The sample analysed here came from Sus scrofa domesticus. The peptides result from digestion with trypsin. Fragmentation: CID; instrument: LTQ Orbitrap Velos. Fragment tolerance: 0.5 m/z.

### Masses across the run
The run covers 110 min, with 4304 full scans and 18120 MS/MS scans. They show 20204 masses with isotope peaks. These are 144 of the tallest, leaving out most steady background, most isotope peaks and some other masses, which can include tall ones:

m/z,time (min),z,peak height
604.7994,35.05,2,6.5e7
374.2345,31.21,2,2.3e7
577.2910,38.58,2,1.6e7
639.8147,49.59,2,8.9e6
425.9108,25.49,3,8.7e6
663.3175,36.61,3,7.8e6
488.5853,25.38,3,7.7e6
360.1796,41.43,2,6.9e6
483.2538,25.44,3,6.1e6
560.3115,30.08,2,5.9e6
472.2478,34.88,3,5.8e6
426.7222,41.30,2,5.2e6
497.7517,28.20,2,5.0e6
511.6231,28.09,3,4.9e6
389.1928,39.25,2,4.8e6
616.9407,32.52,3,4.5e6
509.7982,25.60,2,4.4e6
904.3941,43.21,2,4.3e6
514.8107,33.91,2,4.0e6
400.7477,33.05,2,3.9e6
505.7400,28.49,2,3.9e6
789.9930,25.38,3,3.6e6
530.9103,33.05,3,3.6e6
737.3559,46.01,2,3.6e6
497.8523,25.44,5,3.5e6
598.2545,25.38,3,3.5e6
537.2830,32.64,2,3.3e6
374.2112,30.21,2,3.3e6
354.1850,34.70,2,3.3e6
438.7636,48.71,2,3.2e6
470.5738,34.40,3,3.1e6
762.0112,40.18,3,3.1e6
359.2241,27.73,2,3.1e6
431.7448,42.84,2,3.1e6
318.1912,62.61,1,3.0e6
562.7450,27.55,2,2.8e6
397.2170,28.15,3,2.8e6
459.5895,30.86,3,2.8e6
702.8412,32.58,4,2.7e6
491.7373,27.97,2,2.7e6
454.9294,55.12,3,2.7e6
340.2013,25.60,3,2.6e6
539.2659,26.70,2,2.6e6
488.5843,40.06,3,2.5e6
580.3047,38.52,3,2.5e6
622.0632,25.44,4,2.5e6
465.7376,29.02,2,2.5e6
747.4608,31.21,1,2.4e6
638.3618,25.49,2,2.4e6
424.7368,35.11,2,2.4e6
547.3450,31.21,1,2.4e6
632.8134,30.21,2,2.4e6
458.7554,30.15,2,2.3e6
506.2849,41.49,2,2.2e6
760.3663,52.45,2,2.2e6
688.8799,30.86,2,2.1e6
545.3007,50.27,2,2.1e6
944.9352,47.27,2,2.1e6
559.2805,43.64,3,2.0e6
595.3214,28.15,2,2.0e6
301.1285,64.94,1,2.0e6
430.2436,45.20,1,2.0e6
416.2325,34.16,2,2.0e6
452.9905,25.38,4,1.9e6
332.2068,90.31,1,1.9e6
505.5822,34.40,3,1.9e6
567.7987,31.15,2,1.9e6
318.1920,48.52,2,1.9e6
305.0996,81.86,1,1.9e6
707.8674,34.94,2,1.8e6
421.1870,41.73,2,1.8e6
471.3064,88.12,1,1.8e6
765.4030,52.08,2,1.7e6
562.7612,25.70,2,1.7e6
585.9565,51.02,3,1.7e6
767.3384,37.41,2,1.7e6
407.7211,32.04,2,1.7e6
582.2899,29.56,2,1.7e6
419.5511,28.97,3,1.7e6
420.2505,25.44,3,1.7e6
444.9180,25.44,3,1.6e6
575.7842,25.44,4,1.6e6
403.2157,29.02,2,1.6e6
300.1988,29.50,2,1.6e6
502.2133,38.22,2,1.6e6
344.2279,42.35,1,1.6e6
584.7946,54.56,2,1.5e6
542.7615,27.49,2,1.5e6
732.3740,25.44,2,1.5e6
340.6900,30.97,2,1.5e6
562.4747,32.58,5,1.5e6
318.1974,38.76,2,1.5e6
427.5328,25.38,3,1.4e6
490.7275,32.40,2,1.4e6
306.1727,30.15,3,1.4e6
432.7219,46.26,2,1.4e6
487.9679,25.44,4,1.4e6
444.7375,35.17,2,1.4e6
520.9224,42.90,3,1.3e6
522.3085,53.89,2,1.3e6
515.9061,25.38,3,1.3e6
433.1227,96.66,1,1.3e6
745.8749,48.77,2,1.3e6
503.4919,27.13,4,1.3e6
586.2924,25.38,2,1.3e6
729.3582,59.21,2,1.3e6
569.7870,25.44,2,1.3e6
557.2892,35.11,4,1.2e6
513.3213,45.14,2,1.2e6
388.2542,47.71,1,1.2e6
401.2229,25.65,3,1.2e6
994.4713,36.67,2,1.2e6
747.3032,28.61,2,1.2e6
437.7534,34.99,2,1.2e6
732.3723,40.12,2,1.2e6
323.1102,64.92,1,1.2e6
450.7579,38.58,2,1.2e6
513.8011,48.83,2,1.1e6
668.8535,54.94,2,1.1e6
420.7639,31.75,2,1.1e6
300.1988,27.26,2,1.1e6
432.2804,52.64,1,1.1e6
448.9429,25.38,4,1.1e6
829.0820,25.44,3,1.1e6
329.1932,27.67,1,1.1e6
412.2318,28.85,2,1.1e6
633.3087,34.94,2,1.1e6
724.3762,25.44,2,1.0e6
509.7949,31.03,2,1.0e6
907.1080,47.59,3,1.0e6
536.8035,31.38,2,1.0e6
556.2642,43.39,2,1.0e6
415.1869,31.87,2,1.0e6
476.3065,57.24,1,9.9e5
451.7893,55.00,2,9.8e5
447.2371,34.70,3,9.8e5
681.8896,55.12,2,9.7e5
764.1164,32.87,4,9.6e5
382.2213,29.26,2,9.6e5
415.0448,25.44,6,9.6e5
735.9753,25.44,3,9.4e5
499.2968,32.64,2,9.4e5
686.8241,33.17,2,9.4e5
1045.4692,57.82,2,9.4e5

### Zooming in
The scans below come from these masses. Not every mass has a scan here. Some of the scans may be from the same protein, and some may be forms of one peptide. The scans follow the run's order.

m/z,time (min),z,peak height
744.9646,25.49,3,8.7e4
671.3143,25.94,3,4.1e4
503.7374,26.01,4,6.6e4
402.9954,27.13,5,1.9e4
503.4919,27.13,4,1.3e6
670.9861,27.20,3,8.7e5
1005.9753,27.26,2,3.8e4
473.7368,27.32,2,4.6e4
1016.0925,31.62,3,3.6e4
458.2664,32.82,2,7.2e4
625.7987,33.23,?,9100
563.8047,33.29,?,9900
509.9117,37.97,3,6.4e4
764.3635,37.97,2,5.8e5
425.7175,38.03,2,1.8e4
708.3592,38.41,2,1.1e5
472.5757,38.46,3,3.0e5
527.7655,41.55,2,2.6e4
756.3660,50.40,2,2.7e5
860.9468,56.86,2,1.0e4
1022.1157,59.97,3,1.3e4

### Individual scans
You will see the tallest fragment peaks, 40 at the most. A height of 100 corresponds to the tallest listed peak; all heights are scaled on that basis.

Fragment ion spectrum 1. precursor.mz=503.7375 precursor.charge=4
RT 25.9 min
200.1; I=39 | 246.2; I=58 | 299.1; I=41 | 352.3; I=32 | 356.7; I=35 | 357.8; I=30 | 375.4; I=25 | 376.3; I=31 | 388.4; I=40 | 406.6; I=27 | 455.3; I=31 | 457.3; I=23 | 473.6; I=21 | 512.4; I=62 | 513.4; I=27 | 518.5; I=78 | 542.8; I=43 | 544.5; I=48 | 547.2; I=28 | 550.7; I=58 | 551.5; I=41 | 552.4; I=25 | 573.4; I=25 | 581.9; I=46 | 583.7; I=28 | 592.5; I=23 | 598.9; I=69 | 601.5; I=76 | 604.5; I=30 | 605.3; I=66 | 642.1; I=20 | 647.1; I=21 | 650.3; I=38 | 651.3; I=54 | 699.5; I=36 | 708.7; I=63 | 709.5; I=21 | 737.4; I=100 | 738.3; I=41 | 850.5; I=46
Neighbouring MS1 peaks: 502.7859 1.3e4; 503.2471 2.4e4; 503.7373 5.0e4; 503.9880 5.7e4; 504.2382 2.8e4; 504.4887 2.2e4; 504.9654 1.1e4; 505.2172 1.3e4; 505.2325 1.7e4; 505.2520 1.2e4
Peptide candidates:
- AKYPHDVVN(+0.98)HLSC(+57.02)DEAR	95%
Ion assignments:
200.1; I=39 <b2> | 246.2; I=58 <y2> | 299.1; I=41 <unassigned> | 352.3; I=32 <unassigned> | 356.7; I=35 <b6++> | 357.8; I=30 <unassigned> | 375.4; I=25 <y3> | 376.3; I=31 <unassigned> | 388.4; I=40 <unassigned> | 406.6; I=27 <b7++> | 455.3; I=31 <unassigned> | 457.3; I=23 <unassigned> | 473.6; I=21 <unassigned> | 512.4; I=62 <unassigned> | 513.4; I=27 <unassigned> | 518.5; I=78 <y13+++> | 542.8; I=43 <unassigned> | 544.5; I=48 <unassigned> | 547.2; I=28 <unassigned> | 550.7; I=58 <y14+++> | 551.5; I=41 <unassigned> | 552.4; I=25 <unassigned> | 573.4; I=25 <unassigned> | 581.9; I=46 <b10++> | 583.7; I=28 <unassigned> | 592.5; I=23 <y10-H2O++> | 598.9; I=69 <unassigned> | 601.5; I=76 <y10++> | 604.5; I=30 <unassigned> | 605.3; I=66 <y15+++> | 642.1; I=20 <unassigned> | 647.1; I=21 <unassigned> | 650.3; I=38 <y5> | 651.3; I=54 <y11++> | 699.5; I=36 <unassigned> | 708.7; I=63 <y12++> | 709.5; I=21 <unassigned> | 737.4; I=100 <y6> | 738.3; I=41 <y6 M+1> | 850.5; I=46 <y7>

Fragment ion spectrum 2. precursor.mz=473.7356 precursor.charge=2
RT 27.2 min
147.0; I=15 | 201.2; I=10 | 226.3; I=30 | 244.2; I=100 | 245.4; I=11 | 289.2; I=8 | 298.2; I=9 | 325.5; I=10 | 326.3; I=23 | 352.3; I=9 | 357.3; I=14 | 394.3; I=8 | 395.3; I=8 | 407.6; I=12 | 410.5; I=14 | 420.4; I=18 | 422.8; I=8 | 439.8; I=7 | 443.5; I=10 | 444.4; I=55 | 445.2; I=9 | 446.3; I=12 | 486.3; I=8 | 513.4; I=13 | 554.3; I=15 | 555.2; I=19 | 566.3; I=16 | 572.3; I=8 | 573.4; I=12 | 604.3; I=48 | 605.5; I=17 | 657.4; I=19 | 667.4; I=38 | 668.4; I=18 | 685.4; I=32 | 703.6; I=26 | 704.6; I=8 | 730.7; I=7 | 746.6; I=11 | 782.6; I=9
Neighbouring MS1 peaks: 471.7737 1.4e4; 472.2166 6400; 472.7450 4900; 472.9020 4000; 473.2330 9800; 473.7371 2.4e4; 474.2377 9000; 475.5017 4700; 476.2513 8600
Peptide candidates:
- QDVC(+57.02)SLPK	99%
Ion assignments:
147.0; I=15 <y1> | 201.2; I=10 <unassigned> | 226.3; I=30 <y2-H2O or b2-H2O> | 244.2; I=100 <y2 or b2> | 245.4; I=11 <unassigned> | 289.2; I=8 <unassigned> | 298.2; I=9 <unassigned> | 325.5; I=10 <unassigned> | 326.3; I=23 <unassigned> | 352.3; I=9 <y6++> | 357.3; I=14 <y3> | 394.3; I=8 <unassigned> | 395.3; I=8 <unassigned> | 407.6; I=12 <unassigned> | 410.5; I=14 <unassigned> | 420.4; I=18 <unassigned> | 422.8; I=8 <unassigned> | 439.8; I=7 <unassigned> | 443.5; I=10 <unassigned> | 444.4; I=55 <y4> | 445.2; I=9 <y4 M+1> | 446.3; I=12 <unassigned> | 486.3; I=8 <unassigned> | 513.4; I=13 <unassigned> | 554.3; I=15 <unassigned> | 555.2; I=19 <unassigned> | 566.3; I=16 <unassigned> | 572.3; I=8 <b5-H2O> | 573.4; I=12 <unassigned> | 604.3; I=48 <y5> | 605.5; I=17 <y5 M+1> | 657.4; I=19 <unassigned> | 667.4; I=38 <unassigned> | 668.4; I=18 <unassigned> | 685.4; I=32 <b6-H2O or y6-H2O> | 703.6; I=26 <y6> | 704.6; I=8 <y6 M+1> | 730.7; I=7 <unassigned> | 746.6; I=11 <unassigned> | 782.6; I=9 <unassigned>

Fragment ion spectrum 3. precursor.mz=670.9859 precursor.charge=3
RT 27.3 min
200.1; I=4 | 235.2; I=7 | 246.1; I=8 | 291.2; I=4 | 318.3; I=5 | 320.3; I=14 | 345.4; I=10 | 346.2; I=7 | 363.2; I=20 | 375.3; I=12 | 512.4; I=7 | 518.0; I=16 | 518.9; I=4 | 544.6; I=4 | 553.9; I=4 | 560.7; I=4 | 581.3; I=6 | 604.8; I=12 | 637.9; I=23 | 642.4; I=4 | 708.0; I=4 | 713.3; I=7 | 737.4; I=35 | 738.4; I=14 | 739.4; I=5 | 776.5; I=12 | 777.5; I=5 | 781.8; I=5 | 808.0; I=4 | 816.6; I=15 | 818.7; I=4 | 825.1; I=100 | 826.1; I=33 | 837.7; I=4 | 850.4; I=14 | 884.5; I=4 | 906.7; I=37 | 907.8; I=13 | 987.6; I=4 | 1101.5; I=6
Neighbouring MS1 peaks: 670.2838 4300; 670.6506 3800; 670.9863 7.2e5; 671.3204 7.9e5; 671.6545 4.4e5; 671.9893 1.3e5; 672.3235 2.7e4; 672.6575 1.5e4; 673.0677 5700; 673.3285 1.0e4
Compared with scan 1, this peptide measures about 0.99 Da lighter. Recurring here: that scan's b2, y3, y6, y7, y13+++ and y15+++.
Peptide candidates:
- AKYPHDVVNHLSC(+57.02)DEAR	99%
Ion assignments:
200.1; I=4 <b2> | 235.2; I=7 <unassigned> | 246.1; I=8 <y2 or y4++> | 291.2; I=4 <unassigned> | 318.3; I=5 <unassigned> | 320.3; I=14 <unassigned> | 345.4; I=10 <b3-H2O> | 346.2; I=7 <unassigned> | 363.2; I=20 <b3> | 375.3; I=12 <y3> | 512.4; I=7 <unassigned> | 518.0; I=16 <y13+++> | 518.9; I=4 <unassigned> | 544.6; I=4 <unassigned> | 553.9; I=4 <unassigned> | 560.7; I=4 <unassigned> | 581.3; I=6 <b10++> | 604.8; I=12 <y15+++> | 637.9; I=23 <b11++> | 642.4; I=4 <unassigned> | 708.0; I=4 <y12++> | 713.3; I=7 <unassigned> | 737.4; I=35 <y6> | 738.4; I=14 <y6 M+1> | 739.4; I=5 <unassigned> | 776.5; I=12 <y13++> | 777.5; I=5 <unassigned> | 781.8; I=5 <unassigned> | 808.0; I=4 <unassigned> | 816.6; I=15 <unassigned> | 818.7; I=4 <unassigned> | 825.1; I=100 <y14++> | 826.1; I=33 <unassigned> | 837.7; I=4 <unassigned> | 850.4; I=14 <y7> | 884.5; I=4 <unassigned> | 906.7; I=37 <y15++> | 907.8; I=13 <unassigned> | 987.6; I=4 <y8> | 1101.5; I=6 <y9>

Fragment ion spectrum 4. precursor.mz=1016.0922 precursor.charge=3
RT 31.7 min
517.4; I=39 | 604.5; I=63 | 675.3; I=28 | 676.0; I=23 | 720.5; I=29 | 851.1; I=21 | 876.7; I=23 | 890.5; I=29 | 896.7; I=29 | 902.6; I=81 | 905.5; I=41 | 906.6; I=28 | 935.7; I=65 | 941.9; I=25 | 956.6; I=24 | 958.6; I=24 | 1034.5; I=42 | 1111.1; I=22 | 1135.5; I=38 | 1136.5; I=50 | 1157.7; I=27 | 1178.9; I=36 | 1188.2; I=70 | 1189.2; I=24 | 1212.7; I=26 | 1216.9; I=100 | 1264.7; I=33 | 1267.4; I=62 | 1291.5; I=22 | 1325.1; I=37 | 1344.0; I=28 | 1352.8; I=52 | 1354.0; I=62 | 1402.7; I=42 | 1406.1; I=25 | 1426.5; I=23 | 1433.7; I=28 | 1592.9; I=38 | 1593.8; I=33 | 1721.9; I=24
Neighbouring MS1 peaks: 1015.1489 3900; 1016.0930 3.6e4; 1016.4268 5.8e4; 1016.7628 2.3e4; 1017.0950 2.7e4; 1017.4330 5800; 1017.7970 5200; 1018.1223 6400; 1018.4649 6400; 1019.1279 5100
Peptide candidates:
- ELVGDTGSQEGDHEPSGSETEDDASSSAPR	99%
Ion assignments:
517.4; I=39 <y5> | 604.5; I=63 <y6> | 675.3; I=28 <y7> | 676.0; I=23 <unassigned> | 720.5; I=29 <unassigned> | 851.1; I=21 <unassigned> | 876.7; I=23 <unassigned> | 890.5; I=29 <unassigned> | 896.7; I=29 <unassigned> | 902.6; I=81 <y27+++> | 905.5; I=41 <y9> | 906.6; I=28 <y9 M+1> | 935.7; I=65 <y28+++> | 941.9; I=25 <unassigned> | 956.6; I=24 <b19++> | 958.6; I=24 <unassigned> | 1034.5; I=42 <y10> | 1111.1; I=22 <unassigned> | 1135.5; I=38 <y11> | 1136.5; I=50 <unassigned> | 1157.7; I=27 <unassigned> | 1178.9; I=36 <unassigned> | 1188.2; I=70 <y23++> | 1189.2; I=24 <unassigned> | 1212.7; I=26 <unassigned> | 1216.9; I=100 <y24++> | 1264.7; I=33 <y12> | 1267.4; I=62 <y25++> | 1291.5; I=22 <unassigned> | 1325.1; I=37 <unassigned> | 1344.0; I=28 <unassigned> | 1352.8; I=52 <b27++> | 1354.0; I=62 <unassigned> | 1402.7; I=42 <y28++> | 1406.1; I=25 <unassigned> | 1426.5; I=23 <a14> | 1433.7; I=28 <unassigned> | 1592.9; I=38 <y16> | 1593.8; I=33 <y16 M+1> | 1721.9; I=24 <y17>

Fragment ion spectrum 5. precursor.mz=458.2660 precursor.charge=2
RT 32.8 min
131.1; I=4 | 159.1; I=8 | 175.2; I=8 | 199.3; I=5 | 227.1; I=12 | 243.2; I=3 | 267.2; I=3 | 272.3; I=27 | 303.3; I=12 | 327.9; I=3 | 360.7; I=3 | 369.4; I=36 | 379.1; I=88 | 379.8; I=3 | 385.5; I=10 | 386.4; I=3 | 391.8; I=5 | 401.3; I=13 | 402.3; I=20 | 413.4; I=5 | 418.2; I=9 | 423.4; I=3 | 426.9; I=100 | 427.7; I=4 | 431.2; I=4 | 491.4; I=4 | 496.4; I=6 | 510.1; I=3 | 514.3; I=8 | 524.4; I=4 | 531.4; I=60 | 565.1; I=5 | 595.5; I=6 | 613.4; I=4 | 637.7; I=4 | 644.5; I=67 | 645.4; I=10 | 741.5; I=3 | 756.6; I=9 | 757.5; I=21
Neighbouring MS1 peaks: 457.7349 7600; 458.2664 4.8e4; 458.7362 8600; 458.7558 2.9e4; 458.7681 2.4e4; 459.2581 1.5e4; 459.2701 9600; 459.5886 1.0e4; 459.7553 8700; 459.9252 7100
Peptide candidates:
- SAILEVQR	99%
Ion assignments:
131.1; I=4 <a2> | 159.1; I=8 <b2> | 175.2; I=8 <y1> | 199.3; I=5 <unassigned> | 227.1; I=12 <unassigned> | 243.2; I=3 <unassigned> | 267.2; I=3 <unassigned> | 272.3; I=27 <b3> | 303.3; I=12 <y2> | 327.9; I=3 <unassigned> | 360.7; I=3 <unassigned> | 369.4; I=36 <unassigned> | 379.1; I=88 <y6++> | 379.8; I=3 <unassigned> | 385.5; I=10 <unassigned> | 386.4; I=3 <unassigned> | 391.8; I=5 <unassigned> | 401.3; I=13 <unassigned> | 402.3; I=20 <y3> | 413.4; I=5 <unassigned> | 418.2; I=9 <unassigned> | 423.4; I=3 <unassigned> | 426.9; I=100 <unassigned> | 427.7; I=4 <unassigned> | 431.2; I=4 <unassigned> | 491.4; I=4 <unassigned> | 496.4; I=6 <b5-H2O> | 510.1; I=3 <unassigned> | 514.3; I=8 <unassigned> | 524.4; I=4 <unassigned> | 531.4; I=60 <y4> | 565.1; I=5 <unassigned> | 595.5; I=6 <b6-H2O> | 613.4; I=4 <b6> | 637.7; I=4 <unassigned> | 644.5; I=67 <y5> | 645.4; I=10 <y5 M+1> | 741.5; I=3 <b7> | 756.6; I=9 <unassigned> | 757.5; I=21 <y6>

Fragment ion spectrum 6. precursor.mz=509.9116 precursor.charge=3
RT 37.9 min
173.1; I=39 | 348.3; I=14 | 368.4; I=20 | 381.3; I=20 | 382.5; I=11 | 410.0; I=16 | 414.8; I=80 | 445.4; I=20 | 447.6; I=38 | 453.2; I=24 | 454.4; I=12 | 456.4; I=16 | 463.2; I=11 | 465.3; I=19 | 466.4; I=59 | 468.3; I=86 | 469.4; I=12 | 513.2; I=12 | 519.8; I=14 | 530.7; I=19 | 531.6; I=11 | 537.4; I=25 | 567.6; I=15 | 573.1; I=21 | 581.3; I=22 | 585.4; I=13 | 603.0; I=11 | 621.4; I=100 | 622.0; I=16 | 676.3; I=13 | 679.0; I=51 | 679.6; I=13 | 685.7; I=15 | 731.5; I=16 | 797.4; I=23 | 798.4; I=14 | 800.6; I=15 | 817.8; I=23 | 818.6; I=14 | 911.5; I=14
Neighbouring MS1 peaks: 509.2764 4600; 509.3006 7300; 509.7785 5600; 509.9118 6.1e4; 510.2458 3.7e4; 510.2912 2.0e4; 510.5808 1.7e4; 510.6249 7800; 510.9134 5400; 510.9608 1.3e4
Peptide candidates:
- ASTTEIQSELSSM(+15.99)K	99%
Ion assignments:
173.1; I=39 <unassigned> | 348.3; I=14 <unassigned> | 368.4; I=20 <unassigned> | 381.3; I=20 <y3> | 382.5; I=11 <unassigned> | 410.0; I=16 <b8++> | 414.8; I=80 <unassigned> | 445.4; I=20 <unassigned> | 447.6; I=38 <unassigned> | 453.2; I=24 <unassigned> | 454.4; I=12 <unassigned> | 456.4; I=16 <unassigned> | 463.2; I=11 <y8++> | 465.3; I=19 <b9-H2O++> | 466.4; I=59 <unassigned> | 468.3; I=86 <y4> | 469.4; I=12 <y4 M+1> | 513.2; I=12 <unassigned> | 519.8; I=14 <y9++> | 530.7; I=19 <b10++> | 531.6; I=11 <unassigned> | 537.4; I=25 <unassigned> | 567.6; I=15 <unassigned> | 573.1; I=21 <unassigned> | 581.3; I=22 <y5> | 585.4; I=13 <b6-H2O> | 603.0; I=11 <unassigned> | 621.4; I=100 <unassigned> | 622.0; I=16 <unassigned> | 676.3; I=13 <unassigned> | 679.0; I=51 <unassigned> | 679.6; I=13 <unassigned> | 685.7; I=15 <y12++> | 731.5; I=16 <b7> | 797.4; I=23 <y7> | 798.4; I=14 <y7 M+1> | 800.6; I=15 <unassigned> | 817.8; I=23 <unassigned> | 818.6; I=14 <unassigned> | 911.5; I=14 <unassigned>

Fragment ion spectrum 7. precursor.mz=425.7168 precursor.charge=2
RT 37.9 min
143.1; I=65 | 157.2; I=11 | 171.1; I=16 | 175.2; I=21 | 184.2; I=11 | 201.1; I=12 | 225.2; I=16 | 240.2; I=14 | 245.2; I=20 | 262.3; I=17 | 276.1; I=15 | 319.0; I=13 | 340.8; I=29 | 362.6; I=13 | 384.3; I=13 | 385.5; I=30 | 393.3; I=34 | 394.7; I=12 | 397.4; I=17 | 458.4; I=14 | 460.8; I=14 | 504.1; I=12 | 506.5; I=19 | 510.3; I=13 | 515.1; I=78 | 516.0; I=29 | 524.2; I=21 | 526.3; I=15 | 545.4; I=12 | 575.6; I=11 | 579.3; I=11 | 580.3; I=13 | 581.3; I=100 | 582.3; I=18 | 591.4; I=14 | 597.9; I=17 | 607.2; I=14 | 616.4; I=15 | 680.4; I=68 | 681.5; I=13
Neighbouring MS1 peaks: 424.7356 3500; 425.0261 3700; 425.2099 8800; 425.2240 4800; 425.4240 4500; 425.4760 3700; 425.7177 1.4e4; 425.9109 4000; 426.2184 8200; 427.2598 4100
Peptide candidates:
- GIVGMMSR	99%
Ion assignments:
143.1; I=65 <a2> | 157.2; I=11 <y1-H2O> | 171.1; I=16 <b2> | 175.2; I=21 <y1> | 184.2; I=11 <unassigned> | 201.1; I=12 <unassigned> | 225.2; I=16 <unassigned> | 240.2; I=14 <unassigned> | 245.2; I=20 <y2-NH3> | 262.3; I=17 <y2> | 276.1; I=15 <unassigned> | 319.0; I=13 <unassigned> | 340.8; I=29 <y6++> | 362.6; I=13 <unassigned> | 384.3; I=13 <unassigned> | 385.5; I=30 <unassigned> | 393.3; I=34 <y3> | 394.7; I=12 <unassigned> | 397.4; I=17 <y7++> | 458.4; I=14 <b5> | 460.8; I=14 <unassigned> | 504.1; I=12 <unassigned> | 506.5; I=19 <unassigned> | 510.3; I=13 <unassigned> | 515.1; I=78 <unassigned> | 516.0; I=29 <unassigned> | 524.2; I=21 <y4> | 526.3; I=15 <unassigned> | 545.4; I=12 <unassigned> | 575.6; I=11 <unassigned> | 579.3; I=11 <unassigned> | 580.3; I=13 <unassigned> | 581.3; I=100 <y5> | 582.3; I=18 <y5 M+1> | 591.4; I=14 <unassigned> | 597.9; I=17 <unassigned> | 607.2; I=14 <unassigned> | 616.4; I=15 <unassigned> | 680.4; I=68 <y6> | 681.5; I=13 <y6 M+1>

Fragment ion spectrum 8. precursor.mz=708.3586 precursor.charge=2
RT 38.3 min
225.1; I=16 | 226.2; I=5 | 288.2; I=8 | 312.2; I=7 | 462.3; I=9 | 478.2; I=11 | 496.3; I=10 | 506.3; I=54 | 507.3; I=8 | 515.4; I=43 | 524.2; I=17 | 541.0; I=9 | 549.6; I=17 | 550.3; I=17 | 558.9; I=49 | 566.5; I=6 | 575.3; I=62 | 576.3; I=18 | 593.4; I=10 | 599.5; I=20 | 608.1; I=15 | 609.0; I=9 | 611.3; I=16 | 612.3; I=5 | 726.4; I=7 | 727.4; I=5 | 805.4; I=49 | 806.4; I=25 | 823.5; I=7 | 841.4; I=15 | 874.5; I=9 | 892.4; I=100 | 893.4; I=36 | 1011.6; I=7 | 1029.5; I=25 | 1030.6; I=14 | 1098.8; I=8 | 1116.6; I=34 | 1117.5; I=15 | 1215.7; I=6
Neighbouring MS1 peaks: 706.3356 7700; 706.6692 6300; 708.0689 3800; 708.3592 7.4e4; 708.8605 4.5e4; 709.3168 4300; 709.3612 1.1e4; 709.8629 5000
Peptide candidates:
- SLVSHSN(+0.98)DLSSLR	98%
Ion assignments:
225.1; I=16 <unassigned> | 226.2; I=5 <unassigned> | 288.2; I=8 <y2> | 312.2; I=7 <unassigned> | 462.3; I=9 <y4> | 478.2; I=11 <unassigned> | 496.3; I=10 <a5> | 506.3; I=54 <b5-H2O> | 507.3; I=8 <b5-H2O M+1> | 515.4; I=43 <y9++> | 524.2; I=17 <b5> | 541.0; I=9 <unassigned> | 549.6; I=17 <unassigned> | 550.3; I=17 <unassigned> | 558.9; I=49 <y10++> | 566.5; I=6 <unassigned> | 575.3; I=62 <y5> | 576.3; I=18 <y5 M+1> | 593.4; I=10 <b6-H2O> | 599.5; I=20 <y11-H2O++> | 608.1; I=15 <y11++> | 609.0; I=9 <unassigned> | 611.3; I=16 <b6> | 612.3; I=5 <b6 M+1> | 726.4; I=7 <b7> | 727.4; I=5 <unassigned> | 805.4; I=49 <y7> | 806.4; I=25 <y7 M+1> | 823.5; I=7 <b8-H2O> | 841.4; I=15 <b8> | 874.5; I=9 <y8-H2O> | 892.4; I=100 <y8> | 893.4; I=36 <y8 M+1> | 1011.6; I=7 <y9-H2O> | 1029.5; I=25 <y9> | 1030.6; I=14 <y9 M+1> | 1098.8; I=8 <unassigned> | 1116.6; I=34 <y10> | 1117.5; I=15 <y10 M+1> | 1215.7; I=6 <y11>

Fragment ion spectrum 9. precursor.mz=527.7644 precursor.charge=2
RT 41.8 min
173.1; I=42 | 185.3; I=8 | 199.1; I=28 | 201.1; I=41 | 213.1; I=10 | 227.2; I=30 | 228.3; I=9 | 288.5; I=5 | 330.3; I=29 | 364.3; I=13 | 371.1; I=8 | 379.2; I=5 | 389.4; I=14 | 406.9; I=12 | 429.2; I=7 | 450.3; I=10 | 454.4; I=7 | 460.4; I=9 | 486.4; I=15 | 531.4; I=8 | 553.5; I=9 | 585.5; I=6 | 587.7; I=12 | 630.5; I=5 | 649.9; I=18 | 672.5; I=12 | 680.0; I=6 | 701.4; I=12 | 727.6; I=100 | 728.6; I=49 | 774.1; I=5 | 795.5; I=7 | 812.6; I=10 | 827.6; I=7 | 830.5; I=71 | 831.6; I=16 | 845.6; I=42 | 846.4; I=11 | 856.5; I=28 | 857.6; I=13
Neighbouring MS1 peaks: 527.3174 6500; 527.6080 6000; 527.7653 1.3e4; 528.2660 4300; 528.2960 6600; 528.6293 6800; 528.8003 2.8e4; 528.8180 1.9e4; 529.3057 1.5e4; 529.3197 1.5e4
Peptide candidates: unknown

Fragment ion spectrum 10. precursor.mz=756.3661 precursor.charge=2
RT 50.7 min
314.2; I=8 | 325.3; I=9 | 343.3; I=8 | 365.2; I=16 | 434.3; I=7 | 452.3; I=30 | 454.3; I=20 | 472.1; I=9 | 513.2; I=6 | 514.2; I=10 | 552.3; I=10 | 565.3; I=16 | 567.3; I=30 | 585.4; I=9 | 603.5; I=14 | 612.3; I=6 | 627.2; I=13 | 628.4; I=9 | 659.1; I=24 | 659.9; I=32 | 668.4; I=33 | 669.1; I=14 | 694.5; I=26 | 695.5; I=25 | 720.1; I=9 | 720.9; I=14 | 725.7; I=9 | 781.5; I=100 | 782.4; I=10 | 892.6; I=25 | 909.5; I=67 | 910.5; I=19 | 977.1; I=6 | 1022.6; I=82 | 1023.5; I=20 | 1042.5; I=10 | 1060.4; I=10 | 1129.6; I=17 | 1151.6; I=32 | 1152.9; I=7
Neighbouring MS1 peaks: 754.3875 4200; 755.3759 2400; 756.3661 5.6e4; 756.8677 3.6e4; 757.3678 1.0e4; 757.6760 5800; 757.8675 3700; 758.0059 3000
Against scan 6, this peptide measures about 16.00 Da lighter. Shifted by that mass: scan 6's y3 to 365.2, y4 to 452.3, y5 to 565.3, y7 to 781.5.
Peptide candidates:
- ASTTEIQSELSSMK	99%
Ion assignments:
314.2; I=8 <unassigned> | 325.3; I=9 <unassigned> | 343.3; I=8 <b4-H2O> | 365.2; I=16 <y3> | 434.3; I=7 <y4-H2O> | 452.3; I=30 <y4> | 454.3; I=20 <unassigned> | 472.1; I=9 <unassigned> | 513.2; I=6 <unassigned> | 514.2; I=10 <unassigned> | 552.3; I=10 <unassigned> | 565.3; I=16 <y5> | 567.3; I=30 <y10-H2O++> | 585.4; I=9 <b6-H2O> | 603.5; I=14 <b6> | 612.3; I=6 <unassigned> | 627.2; I=13 <unassigned> | 628.4; I=9 <unassigned> | 659.1; I=24 <unassigned> | 659.9; I=32 <unassigned> | 668.4; I=33 <y12-H2O++> | 669.1; I=14 <unassigned> | 694.5; I=26 <y6> | 695.5; I=25 <unassigned> | 720.1; I=9 <unassigned> | 720.9; I=14 <y13++> | 725.7; I=9 <unassigned> | 781.5; I=100 <y7> | 782.4; I=10 <y7 M+1> | 892.6; I=25 <unassigned> | 909.5; I=67 <y8> | 910.5; I=19 <y8 M+1> | 977.1; I=6 <unassigned> | 1022.6; I=82 <y9> | 1023.5; I=20 <y9 M+1> | 1042.5; I=10 <b10-H2O> | 1060.4; I=10 <unassigned> | 1129.6; I=17 <b11-H2O> | 1151.6; I=32 <y10> | 1152.9; I=7 <unassigned>

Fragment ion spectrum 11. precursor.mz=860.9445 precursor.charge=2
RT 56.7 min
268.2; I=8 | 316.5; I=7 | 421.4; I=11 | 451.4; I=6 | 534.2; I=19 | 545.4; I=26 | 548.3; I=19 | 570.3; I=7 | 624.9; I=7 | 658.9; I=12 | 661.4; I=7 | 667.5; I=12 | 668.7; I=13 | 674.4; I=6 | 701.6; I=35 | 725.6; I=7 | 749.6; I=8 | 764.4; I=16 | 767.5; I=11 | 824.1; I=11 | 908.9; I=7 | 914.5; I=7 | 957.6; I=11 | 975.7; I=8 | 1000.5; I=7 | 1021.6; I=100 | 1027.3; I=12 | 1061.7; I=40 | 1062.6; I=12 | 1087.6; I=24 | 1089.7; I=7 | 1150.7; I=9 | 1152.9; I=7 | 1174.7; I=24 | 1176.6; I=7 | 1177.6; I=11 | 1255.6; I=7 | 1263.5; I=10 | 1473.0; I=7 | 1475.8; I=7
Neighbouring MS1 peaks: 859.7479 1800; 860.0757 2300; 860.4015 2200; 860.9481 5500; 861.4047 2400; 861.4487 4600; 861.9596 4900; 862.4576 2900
Peptide candidates:
- TATLASDPSLGLQAYGR	90%
Ion assignments:
268.2; I=8 <unassigned> | 316.5; I=7 <unassigned> | 421.4; I=11 <unassigned> | 451.4; I=6 <unassigned> | 534.2; I=19 <unassigned> | 545.4; I=26 <b6> | 548.3; I=19 <unassigned> | 570.3; I=7 <unassigned> | 624.9; I=7 <unassigned> | 658.9; I=12 <y13-H2O++> | 661.4; I=7 <unassigned> | 667.5; I=12 <unassigned> | 668.7; I=13 <unassigned> | 674.4; I=6 <unassigned> | 701.6; I=35 <unassigned> | 725.6; I=7 <unassigned> | 749.6; I=8 <unassigned> | 764.4; I=16 <y7> | 767.5; I=11 <unassigned> | 824.1; I=11 <unassigned> | 908.9; I=7 <unassigned> | 914.5; I=7 <unassigned> | 957.6; I=11 <b10> | 975.7; I=8 <unassigned> | 1000.5; I=7 <unassigned> | 1021.6; I=100 <unassigned> | 1027.3; I=12 <unassigned> | 1061.7; I=40 <y10> | 1062.6; I=12 <y10 M+1> | 1087.6; I=24 <unassigned> | 1089.7; I=7 <unassigned> | 1150.7; I=9 <unassigned> | 1152.9; I=7 <unassigned> | 1174.7; I=24 <unassigned> | 1176.6; I=7 <y11> | 1177.6; I=11 <unassigned> | 1255.6; I=7 <b13> | 1263.5; I=10 <unassigned> | 1473.0; I=7 <unassigned> | 1475.8; I=7 <unassigned>

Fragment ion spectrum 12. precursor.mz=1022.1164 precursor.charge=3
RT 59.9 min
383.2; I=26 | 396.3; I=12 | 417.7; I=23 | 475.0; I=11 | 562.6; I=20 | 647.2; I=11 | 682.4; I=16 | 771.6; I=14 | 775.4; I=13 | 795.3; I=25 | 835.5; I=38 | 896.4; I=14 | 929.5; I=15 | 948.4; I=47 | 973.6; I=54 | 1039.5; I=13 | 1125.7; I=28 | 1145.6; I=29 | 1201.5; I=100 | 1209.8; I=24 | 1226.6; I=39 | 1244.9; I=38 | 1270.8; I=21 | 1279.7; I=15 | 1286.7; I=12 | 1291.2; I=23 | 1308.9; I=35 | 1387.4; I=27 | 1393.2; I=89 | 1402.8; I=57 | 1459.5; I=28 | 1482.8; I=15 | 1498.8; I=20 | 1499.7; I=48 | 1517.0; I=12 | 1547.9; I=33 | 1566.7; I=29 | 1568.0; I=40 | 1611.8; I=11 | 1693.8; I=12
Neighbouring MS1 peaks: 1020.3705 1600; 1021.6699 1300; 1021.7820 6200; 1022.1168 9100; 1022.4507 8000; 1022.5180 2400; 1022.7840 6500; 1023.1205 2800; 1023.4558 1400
Peptide candidates:
- YKDSTSLDQ(+0.98)SPTEIPGHEDDALSEWNE	50%
- YKDSTSLDQSPTEIPGHEDDALSEWNE via the M+1 peak	30%
Deamidation and a 13C precursor both add about 1 Da.
Ion assignments, assuming the first:
383.2; I=26 <unassigned> | 396.3; I=12 <unassigned> | 417.7; I=23 <unassigned> | 475.0; I=11 <unassigned> | 562.6; I=20 <unassigned> | 647.2; I=11 <y5-NH3> | 682.4; I=16 <b6> | 771.6; I=14 <unassigned> | 775.4; I=13 <unassigned> | 795.3; I=25 <b7> | 835.5; I=38 <unassigned> | 896.4; I=14 <unassigned> | 929.5; I=15 <b17++> | 948.4; I=47 <unassigned> | 973.6; I=54 <unassigned> | 1039.5; I=13 <b9> | 1125.7; I=28 <unassigned> | 1145.6; I=29 <unassigned> | 1201.5; I=100 <b22++> | 1209.8; I=24 <unassigned> | 1226.6; I=39 <y22-H2O++> | 1244.9; I=38 <b23++> | 1270.8; I=21 <unassigned> | 1279.7; I=15 <unassigned> | 1286.7; I=12 <unassigned> | 1291.2; I=23 <unassigned> | 1308.9; I=35 <b24++> | 1387.4; I=27 <y25++> | 1393.2; I=89 <b25-H2O++> | 1402.8; I=57 <unassigned> | 1459.5; I=28 <b26++> | 1482.8; I=15 <unassigned> | 1498.8; I=20 <y13> | 1499.7; I=48 <unassigned> | 1517.0; I=12 <unassigned> | 1547.9; I=33 <unassigned> | 1566.7; I=29 <b14> | 1568.0; I=40 <unassigned> | 1611.8; I=11 <y14> | 1693.8; I=12 <unassigned>

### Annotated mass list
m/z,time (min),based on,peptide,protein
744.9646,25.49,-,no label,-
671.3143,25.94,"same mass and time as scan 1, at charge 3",AKYPHDVVN(+0.98)HLSC(+57.02)DEAR,Sperm acrosome associated 9 (A0A4X1T5H9)
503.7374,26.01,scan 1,AKYPHDVVN(+0.98)HLSC(+57.02)DEAR,Sperm acrosome associated 9 (A0A4X1T5H9)
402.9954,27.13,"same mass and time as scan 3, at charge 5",AKYPHDVVNHLSC(+57.02)DEAR,Sperm acrosome associated 9 (A0A4X1T5H9)
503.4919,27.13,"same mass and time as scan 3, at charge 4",AKYPHDVVNHLSC(+57.02)DEAR,Sperm acrosome associated 9 (A0A4X1T5H9)
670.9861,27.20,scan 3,AKYPHDVVNHLSC(+57.02)DEAR,Sperm acrosome associated 9 (A0A4X1T5H9)
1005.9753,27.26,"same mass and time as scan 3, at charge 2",AKYPHDVVNHLSC(+57.02)DEAR,Sperm acrosome associated 9 (A0A4X1T5H9)
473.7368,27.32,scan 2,QDVC(+57.02)SLPK,BPTI/Kunitz inhibitor domain-containing protein (A0A8D0XGH9)
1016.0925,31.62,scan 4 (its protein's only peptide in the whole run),ELVGDTGSQEGDHEPSGSETEDDASSSAPR,Small integral membrane protein 13 (A0A4X1SFZ8) (rests on one peptide)
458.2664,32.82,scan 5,SAILEVQR,SPACA1
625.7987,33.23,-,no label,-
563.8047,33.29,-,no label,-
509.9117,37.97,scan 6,ASTTEIQSELSSM(+15.99)K,SPACA1
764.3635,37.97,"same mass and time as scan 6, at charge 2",ASTTEIQSELSSM(+15.99)K,SPACA1
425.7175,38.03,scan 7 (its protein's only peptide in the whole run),GIVGMMSR,Epididymal protein 13 (A0A4X1T4H8) (rests on one peptide)
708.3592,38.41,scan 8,SLVSHSN(+0.98)DLSSLR,Sperm acrosome associated 9 (A0A4X1T5H9)
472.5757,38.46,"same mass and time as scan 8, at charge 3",SLVSHSN(+0.98)DLSSLR,Sperm acrosome associated 9 (A0A4X1T5H9)
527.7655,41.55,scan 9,no label,-
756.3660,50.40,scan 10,ASTTEIQSELSSMK,SPACA1
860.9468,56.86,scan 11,TATLASDPSLGLQAYGR,Regulator of G-protein signaling 22 (A0A8D0V3Z3)
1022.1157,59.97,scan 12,YKDSTSLDQ(+0.98)SPTEIPGHEDDALSEWNE (uncertain),"SPACA1, if the peptide is right"

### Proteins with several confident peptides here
- Scans 1, 3 and 8: 2 peptides of Sperm acrosome associated 9 (A0A4X1T5H9). These scans cover residues 104-133 of its 223 residues.
- Scans 5, 6 and 10: 2 peptides of Sperm acrosome membrane-associated protein 1 (SPACA1, D5K8A9). These scans cover residues 167-174 and 255-268 of its 295 residues. Scan 12 may belong here too.